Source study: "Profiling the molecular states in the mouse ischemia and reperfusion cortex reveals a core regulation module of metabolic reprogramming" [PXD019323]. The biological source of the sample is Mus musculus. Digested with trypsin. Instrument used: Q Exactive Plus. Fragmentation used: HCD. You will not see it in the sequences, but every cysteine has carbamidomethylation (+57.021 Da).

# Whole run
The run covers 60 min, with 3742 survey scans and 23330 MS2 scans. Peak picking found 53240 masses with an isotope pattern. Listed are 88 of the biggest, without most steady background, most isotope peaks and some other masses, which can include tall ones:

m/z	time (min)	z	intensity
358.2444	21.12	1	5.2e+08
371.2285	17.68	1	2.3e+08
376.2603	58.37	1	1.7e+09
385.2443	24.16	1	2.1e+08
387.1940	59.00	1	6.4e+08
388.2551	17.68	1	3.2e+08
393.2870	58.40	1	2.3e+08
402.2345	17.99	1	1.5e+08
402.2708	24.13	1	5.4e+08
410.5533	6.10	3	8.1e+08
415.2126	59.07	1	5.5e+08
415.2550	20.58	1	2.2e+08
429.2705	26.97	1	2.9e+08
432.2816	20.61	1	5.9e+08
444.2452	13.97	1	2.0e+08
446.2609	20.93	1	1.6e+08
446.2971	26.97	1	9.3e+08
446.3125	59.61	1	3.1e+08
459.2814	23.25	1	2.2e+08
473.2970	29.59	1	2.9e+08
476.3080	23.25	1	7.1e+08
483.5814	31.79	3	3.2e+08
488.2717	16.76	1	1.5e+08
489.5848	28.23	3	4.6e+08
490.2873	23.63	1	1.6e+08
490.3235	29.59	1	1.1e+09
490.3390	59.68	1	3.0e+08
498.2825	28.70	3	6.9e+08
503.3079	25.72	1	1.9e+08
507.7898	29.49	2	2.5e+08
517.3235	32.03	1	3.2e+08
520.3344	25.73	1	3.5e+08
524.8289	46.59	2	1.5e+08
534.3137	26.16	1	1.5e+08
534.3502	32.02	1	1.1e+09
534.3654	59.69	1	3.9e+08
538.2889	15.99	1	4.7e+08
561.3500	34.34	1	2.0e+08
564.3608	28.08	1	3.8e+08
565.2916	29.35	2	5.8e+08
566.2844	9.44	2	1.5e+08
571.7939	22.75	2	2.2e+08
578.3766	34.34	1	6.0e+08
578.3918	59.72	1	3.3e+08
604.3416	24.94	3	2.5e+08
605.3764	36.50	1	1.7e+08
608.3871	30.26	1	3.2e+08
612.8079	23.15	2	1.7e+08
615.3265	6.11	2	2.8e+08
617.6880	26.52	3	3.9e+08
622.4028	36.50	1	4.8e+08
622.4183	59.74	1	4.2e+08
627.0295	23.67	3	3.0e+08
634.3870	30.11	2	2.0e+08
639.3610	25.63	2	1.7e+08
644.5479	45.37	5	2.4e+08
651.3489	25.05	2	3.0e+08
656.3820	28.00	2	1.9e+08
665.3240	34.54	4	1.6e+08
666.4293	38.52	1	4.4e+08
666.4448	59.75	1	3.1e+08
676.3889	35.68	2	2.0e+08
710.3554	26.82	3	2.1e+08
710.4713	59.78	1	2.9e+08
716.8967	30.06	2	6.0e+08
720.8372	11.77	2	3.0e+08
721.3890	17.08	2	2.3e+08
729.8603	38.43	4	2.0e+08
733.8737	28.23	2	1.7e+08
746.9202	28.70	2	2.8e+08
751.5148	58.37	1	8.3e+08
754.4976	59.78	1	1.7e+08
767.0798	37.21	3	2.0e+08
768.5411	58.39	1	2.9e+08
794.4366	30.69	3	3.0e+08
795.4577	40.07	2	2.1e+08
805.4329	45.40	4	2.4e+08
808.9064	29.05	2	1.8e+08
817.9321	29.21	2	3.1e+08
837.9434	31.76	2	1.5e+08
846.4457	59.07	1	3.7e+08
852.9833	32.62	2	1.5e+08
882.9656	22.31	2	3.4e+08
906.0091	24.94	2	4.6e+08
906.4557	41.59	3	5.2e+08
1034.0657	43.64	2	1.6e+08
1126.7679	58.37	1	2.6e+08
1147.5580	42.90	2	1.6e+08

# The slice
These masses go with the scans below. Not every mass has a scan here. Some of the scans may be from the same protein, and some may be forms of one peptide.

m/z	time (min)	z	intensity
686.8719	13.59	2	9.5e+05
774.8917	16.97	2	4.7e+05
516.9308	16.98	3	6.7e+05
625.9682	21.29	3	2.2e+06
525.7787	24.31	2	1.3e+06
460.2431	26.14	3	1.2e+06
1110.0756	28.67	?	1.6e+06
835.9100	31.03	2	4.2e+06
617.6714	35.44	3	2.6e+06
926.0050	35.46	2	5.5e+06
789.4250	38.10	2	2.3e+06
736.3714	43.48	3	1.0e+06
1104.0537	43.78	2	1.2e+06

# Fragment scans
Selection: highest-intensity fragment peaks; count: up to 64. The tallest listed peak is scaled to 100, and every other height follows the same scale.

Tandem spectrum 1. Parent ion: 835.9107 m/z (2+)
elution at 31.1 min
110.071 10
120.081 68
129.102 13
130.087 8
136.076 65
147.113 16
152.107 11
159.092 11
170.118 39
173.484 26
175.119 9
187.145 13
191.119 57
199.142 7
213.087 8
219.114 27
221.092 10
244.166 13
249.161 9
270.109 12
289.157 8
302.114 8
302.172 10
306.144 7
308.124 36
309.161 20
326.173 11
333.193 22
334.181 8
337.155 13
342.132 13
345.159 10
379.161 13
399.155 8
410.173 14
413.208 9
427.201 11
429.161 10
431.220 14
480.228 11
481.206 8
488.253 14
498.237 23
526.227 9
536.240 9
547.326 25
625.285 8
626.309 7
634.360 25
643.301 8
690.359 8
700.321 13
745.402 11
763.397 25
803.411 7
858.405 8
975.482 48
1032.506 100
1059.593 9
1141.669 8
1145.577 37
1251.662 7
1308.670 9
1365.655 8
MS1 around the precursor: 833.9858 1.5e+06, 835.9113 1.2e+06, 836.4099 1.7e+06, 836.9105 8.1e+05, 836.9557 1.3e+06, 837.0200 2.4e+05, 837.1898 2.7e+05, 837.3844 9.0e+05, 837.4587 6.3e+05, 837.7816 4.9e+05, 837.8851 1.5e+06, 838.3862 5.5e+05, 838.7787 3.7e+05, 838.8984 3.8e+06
Fragment ions: y1 +K 147.11 | y2 +W 333.19 | y3 +K(+86.04) 547.33 | y4 +S 634.36 | y5 +E 763.40 | y7 +PD 975.48 | y8 +G 1032.51 | y9 +L 1145.58 | y10 +Y 1308.67 | y11 +G 1365.66 | b2 +AF 219.11 | b3 +S 306.14 | b5 +GY 526.23 | y1-18 129.10 | y1-17 130.09 | y5-18 745.40 | b4-18 345.16 | a2 191.12 | a5 498.24 | PD internal 213.09 | GY internal 221.09 | GPD internal 270.11 | SK(+86.04) internal 302.17 | SGY internal 308.12 | PDE internal 342.13 | PDES internal 429.16 | SK(+86.04)W internal 488.25 | F immonium 120.08 | Y immonium 136.08 | W immonium 159.09
Candidates: {"AFSGYLGPDESK(+86.04)WK": "90%"}

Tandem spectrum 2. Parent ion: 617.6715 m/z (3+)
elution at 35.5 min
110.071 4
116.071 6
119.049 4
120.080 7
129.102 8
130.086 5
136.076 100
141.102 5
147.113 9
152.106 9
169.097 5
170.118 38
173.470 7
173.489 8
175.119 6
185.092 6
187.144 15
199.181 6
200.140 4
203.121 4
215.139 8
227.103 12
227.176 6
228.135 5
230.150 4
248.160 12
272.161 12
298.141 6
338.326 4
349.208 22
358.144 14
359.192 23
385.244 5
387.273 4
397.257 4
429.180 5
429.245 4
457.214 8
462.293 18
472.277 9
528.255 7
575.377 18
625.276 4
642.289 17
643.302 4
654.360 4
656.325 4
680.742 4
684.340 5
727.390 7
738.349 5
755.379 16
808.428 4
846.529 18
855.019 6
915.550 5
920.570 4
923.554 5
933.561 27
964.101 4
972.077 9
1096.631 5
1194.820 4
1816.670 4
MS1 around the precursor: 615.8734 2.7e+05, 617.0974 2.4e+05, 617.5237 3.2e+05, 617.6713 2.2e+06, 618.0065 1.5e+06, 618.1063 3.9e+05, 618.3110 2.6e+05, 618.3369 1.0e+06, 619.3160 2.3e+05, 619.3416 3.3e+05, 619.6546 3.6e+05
Fragment ions: y1 +K 147.11 | y2 +T 248.16 | y3 +T 349.21 | y4 +I 462.29 | y5 +I 575.38 | y7 +GK(+86.04) 846.53 | y8 +S 933.56 | y9 +Y 1096.63 | b2 +AP 169.10 | b3 +E 298.14 | b4 +M 429.18 | b5 +V 528.26 | b6 +N 642.29 | b7 +L 755.38 | y1-18 129.10 | y1-17 130.09 | y2-18 230.15 | y2-17^2 116.07 | y8-18 915.55 | b7-17 738.35 | a2 141.10 | IT-28 internal 187.14 | II-28 internal 199.18 | NL-28 internal 200.14 | IT internal 215.14 | PE internal 227.10 | II internal 227.18 | NL internal 228.14 | GK(+86.04) internal 272.16 | PEM internal 358.14 | SGK(+86.04) internal 359.19 | GK(+86.04)I internal 385.24 | PEMV internal 457.21 | SGK(+86.04)I internal 472.28 | PEMVNL internal 684.34 | Y immonium 136.08
Candidates: {"APEMVNLYSGK(+86.04)IITTK": "90%"}

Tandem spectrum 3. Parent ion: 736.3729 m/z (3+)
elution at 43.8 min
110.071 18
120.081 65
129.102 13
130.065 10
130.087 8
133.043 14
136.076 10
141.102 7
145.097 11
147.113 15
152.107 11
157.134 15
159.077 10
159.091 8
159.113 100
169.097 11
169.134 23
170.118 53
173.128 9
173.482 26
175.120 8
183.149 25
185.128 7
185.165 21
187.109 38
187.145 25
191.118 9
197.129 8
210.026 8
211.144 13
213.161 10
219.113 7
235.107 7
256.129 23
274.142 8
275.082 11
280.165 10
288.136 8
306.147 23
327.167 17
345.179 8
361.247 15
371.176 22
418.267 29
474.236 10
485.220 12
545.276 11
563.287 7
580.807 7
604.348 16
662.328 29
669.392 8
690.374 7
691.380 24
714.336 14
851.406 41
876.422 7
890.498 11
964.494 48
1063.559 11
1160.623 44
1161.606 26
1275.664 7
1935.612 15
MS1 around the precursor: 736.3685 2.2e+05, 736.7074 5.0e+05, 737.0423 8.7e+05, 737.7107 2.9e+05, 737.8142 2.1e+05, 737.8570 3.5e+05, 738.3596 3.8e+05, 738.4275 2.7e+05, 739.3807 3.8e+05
Fragment ions: y1 +K 147.11 | y2 +K(+86.04) 361.25 | y3 +G 418.27 | y4 +W 604.35 | y5 +S 691.38 | y6 +C 851.41 | y7 +L 964.49 | y8 +V 1063.56 | y9 +P 1160.62 | y9^2 580.81 | b2 +SV 187.11 | b3 +S 274.14 | b4 +A 345.18 | b6 +FA 563.29 | y1-18 129.10 | y1-17 130.09 | b2-18 169.10 | b3-18 256.13 | b4-18 327.17 | b5-18 474.24 | b6-18 545.28 | a2 159.11 | SA internal 159.08 | PV-28 internal 169.13 | PI-28 internal 183.15 | VL-28 internal 185.17 | AF-28 internal 191.12 | PV internal 197.13 | PI internal 211.14 | VL internal 213.16 | AF internal 219.11 | CN internal 275.08 | SAF-18 internal 288.14 | SAF internal 306.15 | PIC internal 371.18 | PICN internal 485.22 | F immonium 120.08 | C(cam) immonium 133.04 | W immonium 159.09
Candidates: {"SVSAFAPICNPVLCSWGK(+86.04)K": "90%"}

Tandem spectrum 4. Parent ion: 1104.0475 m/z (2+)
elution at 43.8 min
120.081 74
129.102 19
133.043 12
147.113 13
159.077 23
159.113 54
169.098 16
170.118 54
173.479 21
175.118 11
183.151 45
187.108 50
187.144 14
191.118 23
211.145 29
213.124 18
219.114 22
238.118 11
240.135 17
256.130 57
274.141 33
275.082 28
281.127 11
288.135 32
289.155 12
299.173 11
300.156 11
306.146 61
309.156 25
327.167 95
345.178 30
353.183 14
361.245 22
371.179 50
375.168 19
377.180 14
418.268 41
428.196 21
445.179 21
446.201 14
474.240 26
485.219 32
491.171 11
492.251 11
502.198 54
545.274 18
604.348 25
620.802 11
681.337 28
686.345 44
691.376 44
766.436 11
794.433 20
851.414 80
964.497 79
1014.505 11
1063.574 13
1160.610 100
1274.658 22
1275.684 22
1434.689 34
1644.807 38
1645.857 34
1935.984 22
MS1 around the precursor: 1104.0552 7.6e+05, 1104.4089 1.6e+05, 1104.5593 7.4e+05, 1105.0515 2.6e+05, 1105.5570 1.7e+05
The same neutral mass as scan 3, in a different charge state and at about the same time. Recurring here: that scan's y2, y3, y4, y5, y6, y7, y8 and y9.
Fragment ions: y1 +K 147.11 | y2 +K(+86.04) 361.25 | y3 +G 418.27 | y4 +W 604.35 | y5 +S 691.38 | y6 +C 851.41 | y7 +L 964.50 | y8 +V 1063.57 | y9 +P 1160.61 | y10 +N 1274.66 | y11 +C 1434.69 | y13 +PI 1644.81 | b2 +SV 187.11 | b3 +S 274.14 | b4 +A 345.18 | b5 +F 492.25 | y1-18 129.10 | b2-18 169.10 | b3-18 256.13 | b4-18 327.17 | b5-18 474.24 | b6-18 545.27 | a2 159.11 | SA internal 159.08 | PI-28 internal 183.15 | AF-28 internal 191.12 | PI internal 211.15 | AF internal 219.11 | CN internal 275.08 | SAF-18 internal 288.14 | SAF internal 306.15 | PIC internal 371.18 | SAFA internal 377.18 | PICN internal 485.22 | CSWG internal 491.17 | PICNPV internal 681.34 | F immonium 120.08 | C(cam) immonium 133.04
Candidates: {"SVSAFAPICNPVLCSWGK(+86.04)K": "90%"}

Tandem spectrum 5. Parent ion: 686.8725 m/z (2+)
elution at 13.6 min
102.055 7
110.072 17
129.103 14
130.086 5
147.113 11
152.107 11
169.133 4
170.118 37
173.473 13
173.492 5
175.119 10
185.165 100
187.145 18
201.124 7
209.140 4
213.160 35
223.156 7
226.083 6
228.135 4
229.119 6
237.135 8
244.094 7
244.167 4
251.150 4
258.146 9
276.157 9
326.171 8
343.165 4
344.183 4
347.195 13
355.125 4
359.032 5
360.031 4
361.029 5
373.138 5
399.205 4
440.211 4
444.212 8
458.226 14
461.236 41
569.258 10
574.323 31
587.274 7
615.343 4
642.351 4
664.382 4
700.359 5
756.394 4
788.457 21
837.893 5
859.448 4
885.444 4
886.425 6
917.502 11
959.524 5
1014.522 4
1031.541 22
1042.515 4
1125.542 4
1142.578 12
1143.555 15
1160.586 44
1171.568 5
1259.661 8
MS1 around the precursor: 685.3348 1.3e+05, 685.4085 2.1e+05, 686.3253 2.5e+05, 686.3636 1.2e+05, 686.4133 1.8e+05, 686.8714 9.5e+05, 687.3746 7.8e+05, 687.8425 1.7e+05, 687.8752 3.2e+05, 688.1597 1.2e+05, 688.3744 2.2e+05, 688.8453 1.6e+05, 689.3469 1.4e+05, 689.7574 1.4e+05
Fragment ions: y1 +K 147.11 | y2 +E 276.16 | y3 +A 347.20 | y4 +N 461.24 | y5 +I 574.32 | y6 +K(+86.04) 788.46 | y7 +E 917.50 | y8 +N 1031.54 | y9 +E 1160.59 | y10 +V 1259.66 | b2 +IV 213.16 | y1-18 129.10 | y1-17 130.09 | y2-18 258.15 | y4-17 444.21 | y8-17 1014.52 | y9-18 1142.58 | y9-17 1143.56 | a2 185.17 | VE-28 internal 201.12 | EN-18 internal 226.08 | IN internal 228.14 | VE internal 229.12 | EN internal 244.09 | EK(+86.04)-18 internal 326.17 | VEN internal 343.17 | EK(+86.04) internal 344.18 | ENE-18 internal 355.13 | ENE internal 373.14 | NEK(+86.04) internal 458.23 | ENEK(+86.04) internal 587.27 | E immonium 102.06
Candidates: {"IVENEK(+86.04)INAEK": "90%"}

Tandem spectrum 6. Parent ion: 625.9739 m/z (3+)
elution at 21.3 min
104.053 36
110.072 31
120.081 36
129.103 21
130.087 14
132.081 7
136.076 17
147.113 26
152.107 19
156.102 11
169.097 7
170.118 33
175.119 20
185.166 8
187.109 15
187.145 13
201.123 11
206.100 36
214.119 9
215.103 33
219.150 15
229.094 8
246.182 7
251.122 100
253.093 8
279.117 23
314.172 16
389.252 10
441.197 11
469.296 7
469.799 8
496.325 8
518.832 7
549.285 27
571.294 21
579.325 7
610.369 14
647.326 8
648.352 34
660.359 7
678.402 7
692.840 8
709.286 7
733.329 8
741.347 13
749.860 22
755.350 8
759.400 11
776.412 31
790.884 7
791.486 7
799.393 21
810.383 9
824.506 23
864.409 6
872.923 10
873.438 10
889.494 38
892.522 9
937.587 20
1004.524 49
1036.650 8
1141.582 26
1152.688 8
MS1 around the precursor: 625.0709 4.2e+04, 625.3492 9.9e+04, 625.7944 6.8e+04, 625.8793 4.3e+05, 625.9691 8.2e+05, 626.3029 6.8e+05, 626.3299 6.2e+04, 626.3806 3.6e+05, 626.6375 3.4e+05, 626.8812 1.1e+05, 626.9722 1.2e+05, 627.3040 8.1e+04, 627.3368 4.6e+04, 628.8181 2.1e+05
Fragment ions: y1 +R 175.12 | y2 +K(+86.04) 389.25 | y3 +C 549.29 | y4 +V 648.35 | y5 +Q 776.41 | y6 +L 889.49 | y7 +D 1004.52 | y8 +H 1141.58 | y8^2 571.29 | y10^2 +NE 692.84 | y11^2 +N 749.86 | y12^2 +V 799.39 | y13^2 +F 872.92 | b2 +MF 279.12 | y11-17^2 741.35 | y12-17^2 790.88 | y13-17^2 864.41 | a2 251.12 | VN internal 214.12 | NN internal 229.09 | HD internal 253.09 | M immonium 104.05 | H immonium 110.07 | F immonium 120.08
Candidates: {"MFVNNEHDLQVCK(+86.04)R": "90%"}

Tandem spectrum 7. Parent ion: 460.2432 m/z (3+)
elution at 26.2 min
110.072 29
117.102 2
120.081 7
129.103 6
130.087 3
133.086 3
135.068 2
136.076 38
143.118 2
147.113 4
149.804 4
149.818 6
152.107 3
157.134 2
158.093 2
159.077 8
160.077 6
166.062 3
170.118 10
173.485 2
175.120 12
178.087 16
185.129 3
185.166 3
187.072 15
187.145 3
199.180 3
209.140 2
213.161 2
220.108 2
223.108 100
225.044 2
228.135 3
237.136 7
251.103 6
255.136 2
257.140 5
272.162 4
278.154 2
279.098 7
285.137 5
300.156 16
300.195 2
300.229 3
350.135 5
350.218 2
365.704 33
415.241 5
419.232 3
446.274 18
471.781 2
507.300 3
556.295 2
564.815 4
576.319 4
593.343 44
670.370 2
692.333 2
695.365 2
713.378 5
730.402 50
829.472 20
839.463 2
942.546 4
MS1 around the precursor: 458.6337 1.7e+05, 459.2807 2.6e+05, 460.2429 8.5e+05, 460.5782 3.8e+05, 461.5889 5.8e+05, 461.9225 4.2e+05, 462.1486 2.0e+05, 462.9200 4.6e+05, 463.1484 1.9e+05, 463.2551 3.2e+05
Fragment ions: y1 +R 175.12 | y3 +GK(+86.04) 446.27 | y4 +F 593.34 | y5 +H 730.40 | y5^2 365.70 | y6 +V 829.47 | y6^2 415.24 | y7^2 +L 471.78 | y8^2 +A 507.30 | y9^2 +D 564.82 | b2 +SY 251.10 | y1-17 158.09 | y4-17 576.32 | y5-17 713.38 | y9-17^2 556.30 | a2 223.11 | AL-28 internal 157.13 | DA-28 internal 159.08 | AL internal 185.13 | LV-28 internal 185.17 | DA internal 187.07 | VH-28 internal 209.14 | LV internal 213.16 | VH internal 237.14 | HF-28 internal 257.14 | GK(+86.04) internal 272.16 | YD internal 279.10 | HF internal 285.14 | DAL internal 300.16 | YDA internal 350.14 | LVH internal 350.22 | FGK(+86.04) internal 419.23 | H immonium 110.07 | F immonium 120.08 | Y immonium 136.08
Candidates: {"SYDALVHFGK(+86.04)R": "90%"}

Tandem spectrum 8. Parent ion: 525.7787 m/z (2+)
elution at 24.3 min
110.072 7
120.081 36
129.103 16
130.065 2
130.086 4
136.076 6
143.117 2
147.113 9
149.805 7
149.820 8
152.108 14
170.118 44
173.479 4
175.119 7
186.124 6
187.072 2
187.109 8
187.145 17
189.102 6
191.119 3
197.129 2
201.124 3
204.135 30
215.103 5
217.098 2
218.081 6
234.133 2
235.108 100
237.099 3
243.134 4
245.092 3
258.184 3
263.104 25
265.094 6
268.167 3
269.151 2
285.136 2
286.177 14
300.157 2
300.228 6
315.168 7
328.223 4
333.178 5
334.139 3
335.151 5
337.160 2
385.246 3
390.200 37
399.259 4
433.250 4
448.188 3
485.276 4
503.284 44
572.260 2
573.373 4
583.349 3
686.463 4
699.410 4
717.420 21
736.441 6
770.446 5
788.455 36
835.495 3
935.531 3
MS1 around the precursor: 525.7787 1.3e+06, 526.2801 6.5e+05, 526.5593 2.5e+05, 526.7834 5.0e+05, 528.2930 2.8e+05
Fragment ions: y1 +K 147.11 | y2 +G 204.14 | y3 +E 333.18 | y4 +G 390.20 | y5 +L 503.28 | y6 +K(+86.04) 717.42 | y7 +A 788.46 | y8 +F 935.53 | b2 +DF 263.10 | b3 +A 334.14 | y1-18 129.10 | y1-17 130.09 | y2-18 186.12 | y2-17 187.11 | y3-18 315.17 | y5-18 485.28 | y6-18 699.41 | y7-18 770.45 | b2-18 245.09 | a2 235.11 | GE internal 187.07 | AK(+86.04)-28 internal 258.18 | AK(+86.04) internal 286.18 | LGE internal 300.16 | K(+86.04)L-28 internal 300.23 | K(+86.04)L internal 328.22 | K(+86.04)LG internal 385.25 | AK(+86.04)L internal 399.26 | F immonium 120.08
Candidates: {"DFAK(+86.04)LGEGK": "90%"}

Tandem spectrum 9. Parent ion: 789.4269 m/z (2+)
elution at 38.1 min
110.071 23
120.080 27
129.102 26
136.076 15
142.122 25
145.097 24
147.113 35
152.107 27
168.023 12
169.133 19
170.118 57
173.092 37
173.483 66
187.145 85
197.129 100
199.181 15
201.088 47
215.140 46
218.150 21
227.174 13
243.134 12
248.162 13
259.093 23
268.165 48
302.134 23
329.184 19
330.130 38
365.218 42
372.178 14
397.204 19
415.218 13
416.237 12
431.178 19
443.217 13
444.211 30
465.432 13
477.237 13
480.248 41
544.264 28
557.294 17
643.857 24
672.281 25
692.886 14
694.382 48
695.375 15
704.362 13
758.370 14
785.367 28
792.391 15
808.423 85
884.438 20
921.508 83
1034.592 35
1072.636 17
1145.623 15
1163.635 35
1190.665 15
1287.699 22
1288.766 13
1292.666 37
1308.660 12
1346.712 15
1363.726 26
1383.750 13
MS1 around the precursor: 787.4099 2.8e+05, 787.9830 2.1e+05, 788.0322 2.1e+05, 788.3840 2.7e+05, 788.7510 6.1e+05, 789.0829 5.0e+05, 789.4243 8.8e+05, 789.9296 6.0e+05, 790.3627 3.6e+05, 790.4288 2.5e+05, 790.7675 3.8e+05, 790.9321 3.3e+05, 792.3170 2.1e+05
Fragment ions: y1 +K 147.11 | y2 +A 218.15 | y3 +F 365.22 | y4 +D 480.25 | y5 +K(+86.04) 694.38 | y6 +N 808.42 | y7 +L 921.51 | y8 +L 1034.59 | y9 +E 1163.64 | y10 +E 1292.67 | y11 +A 1363.73 | b2 +LT 215.14 | b4 +AE 415.22 | b5 +E 544.26 | y1-18 129.10 | y9-18 1145.62 | b2-18 197.13 | b3-18 268.17 | b4-18 397.20 | a2 187.15 | TA-28 internal 145.10 | TA internal 173.09 | LL-28 internal 199.18 | AE internal 201.09 | LL internal 227.17 | EL internal 243.13 | EE internal 259.09 | TAE internal 302.13 | NK(+86.04) internal 329.18 | AEE internal 330.13 | EEL internal 372.18 | TAEE internal 431.18 | AEEL internal 443.22 | NK(+86.04)D internal 444.21 | K(+86.04)DF internal 477.24 | LNK(+86.04)D internal 557.29 | F immonium 120.08
Candidates: {"LTAEELLNK(+86.04)DFAK": "90%"}

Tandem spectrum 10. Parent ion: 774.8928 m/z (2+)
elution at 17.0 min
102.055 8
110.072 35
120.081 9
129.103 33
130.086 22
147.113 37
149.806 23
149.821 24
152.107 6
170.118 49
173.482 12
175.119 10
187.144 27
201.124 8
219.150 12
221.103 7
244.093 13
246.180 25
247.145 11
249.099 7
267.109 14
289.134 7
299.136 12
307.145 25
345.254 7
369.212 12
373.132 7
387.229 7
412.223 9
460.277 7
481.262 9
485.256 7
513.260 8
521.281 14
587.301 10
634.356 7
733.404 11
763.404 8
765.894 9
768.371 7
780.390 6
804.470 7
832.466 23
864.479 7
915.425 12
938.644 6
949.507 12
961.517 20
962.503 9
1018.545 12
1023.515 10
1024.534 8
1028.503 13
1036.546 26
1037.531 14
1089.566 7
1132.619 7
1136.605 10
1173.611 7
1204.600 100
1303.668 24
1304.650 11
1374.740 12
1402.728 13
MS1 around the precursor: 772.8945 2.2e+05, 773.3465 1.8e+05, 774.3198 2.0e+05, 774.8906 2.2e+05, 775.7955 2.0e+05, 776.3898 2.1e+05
Fragment ions: y1 +K 147.11 | y2 +C 307.15 | y3 +K(+86.04) 521.28 | y4 +L 634.36 | y5 +E 763.40 | y7 +SV 949.51 | y8 +S 1036.55 | y9 +H 1173.61 | y9^2 587.30 | b2 +VF 247.15 | b8 915.43 | b9 +L 1028.50 | y1-18 129.10 | y1-17 130.09 | y2-18 289.13 | b7-18 768.37 | a2 219.15 | precursor-18^2 765.89 | E immonium 102.06 | H immonium 110.07 | F immonium 120.08
Candidates: {"VFEHSSVELK(+86.04)CK": "90%"}

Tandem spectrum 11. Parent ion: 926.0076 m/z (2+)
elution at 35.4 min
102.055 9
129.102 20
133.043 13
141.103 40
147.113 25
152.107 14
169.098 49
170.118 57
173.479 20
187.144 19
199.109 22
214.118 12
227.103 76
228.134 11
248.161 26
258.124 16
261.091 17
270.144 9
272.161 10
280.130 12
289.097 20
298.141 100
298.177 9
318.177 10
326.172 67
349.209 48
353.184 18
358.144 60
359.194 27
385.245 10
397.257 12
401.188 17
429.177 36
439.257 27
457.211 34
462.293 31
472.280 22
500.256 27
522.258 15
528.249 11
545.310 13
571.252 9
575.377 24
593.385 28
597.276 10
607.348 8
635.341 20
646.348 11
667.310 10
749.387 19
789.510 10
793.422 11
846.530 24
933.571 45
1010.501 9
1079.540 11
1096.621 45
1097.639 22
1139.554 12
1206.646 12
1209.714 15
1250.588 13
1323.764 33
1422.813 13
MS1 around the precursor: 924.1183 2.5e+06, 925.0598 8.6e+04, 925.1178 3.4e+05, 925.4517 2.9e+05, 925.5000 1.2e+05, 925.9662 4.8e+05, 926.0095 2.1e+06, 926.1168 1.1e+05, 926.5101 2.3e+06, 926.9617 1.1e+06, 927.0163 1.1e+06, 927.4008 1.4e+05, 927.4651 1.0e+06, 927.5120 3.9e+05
The same neutral mass as scan 2, at another charge and at about the same time. Recurring here: that scan's y1, y2, y3, y4, y5, y7, y8 and y9.
Fragment ions: y1 +K 147.11 | y2 +T 248.16 | y3 +T 349.21 | y4 +I 462.29 | y5 +I 575.38 | y6 +K(+86.04) 789.51 | y7 +G 846.53 | y8 +S 933.57 | y9 +Y 1096.62 | y10 +L 1209.71 | y11 +N 1323.76 | y12 +V 1422.81 | b2 +AP 169.10 | b3 +E 298.14 | b4 +M 429.18 | b5 +V 528.25 | y1-18 129.10 | b3-18 280.13 | b14-18^2 793.42 | a2 141.10 | a3 270.14 | a4 401.19 | a5 500.26 | PE-28 internal 199.11 | VN internal 214.12 | PE internal 227.10 | NL internal 228.13 | EM internal 261.09 | GK(+86.04) internal 272.16 | PEM internal 358.14 | SGK(+86.04) internal 359.19 | GK(+86.04)I internal 385.25 | PEMV internal 457.21 | SGK(+86.04)I internal 472.28 | YSGK(+86.04) internal 522.26 | PEMVN internal 571.25 | E immonium 102.06
Candidates: {"APEMVNLYSGK(+86.04)IITTK": "90%"}

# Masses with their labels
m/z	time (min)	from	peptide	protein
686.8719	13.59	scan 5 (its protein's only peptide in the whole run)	IVENEK(+86.04)INAEK	Dpy30 (rests on one peptide)
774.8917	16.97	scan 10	VFEHSSVELK(+86.04)CK	Esd
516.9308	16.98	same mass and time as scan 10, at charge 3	VFEHSSVELK(+86.04)CK	Esd
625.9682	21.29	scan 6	MFVNNEHDLQVCK(+86.04)R	Aak1
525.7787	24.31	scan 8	DFAK(+86.04)LGEGK	Aak1
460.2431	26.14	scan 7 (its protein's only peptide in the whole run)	SYDALVHFGK(+86.04)R	Reep1 (rests on one peptide)
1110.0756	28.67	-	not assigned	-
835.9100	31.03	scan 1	AFSGYLGPDESK(+86.04)WK	Esd
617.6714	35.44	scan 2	APEMVNLYSGK(+86.04)IITTK	Aak1
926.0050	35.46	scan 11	APEMVNLYSGK(+86.04)IITTK	Aak1
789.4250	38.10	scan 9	LTAEELLNK(+86.04)DFAK	Aak1
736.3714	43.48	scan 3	SVSAFAPICNPVLCSWGK(+86.04)K	Esd
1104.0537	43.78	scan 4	SVSAFAPICNPVLCSWGK(+86.04)K	Esd

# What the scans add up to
- Scans 1, 3, 4 and 10: 3 peptides of S-formylglutathione hydrolase (Esd, Q9R0P3). These scans cover residues 18-29 and 168-200 of its 282 residues.
- Scans 2, 6, 8, 9 and 11: 4 peptides of AP2-associated protein kinase 1 (Aak1, Q3UHJ0). These scans cover residues 76-89, 227-242 and 704-721 of its 959 residues.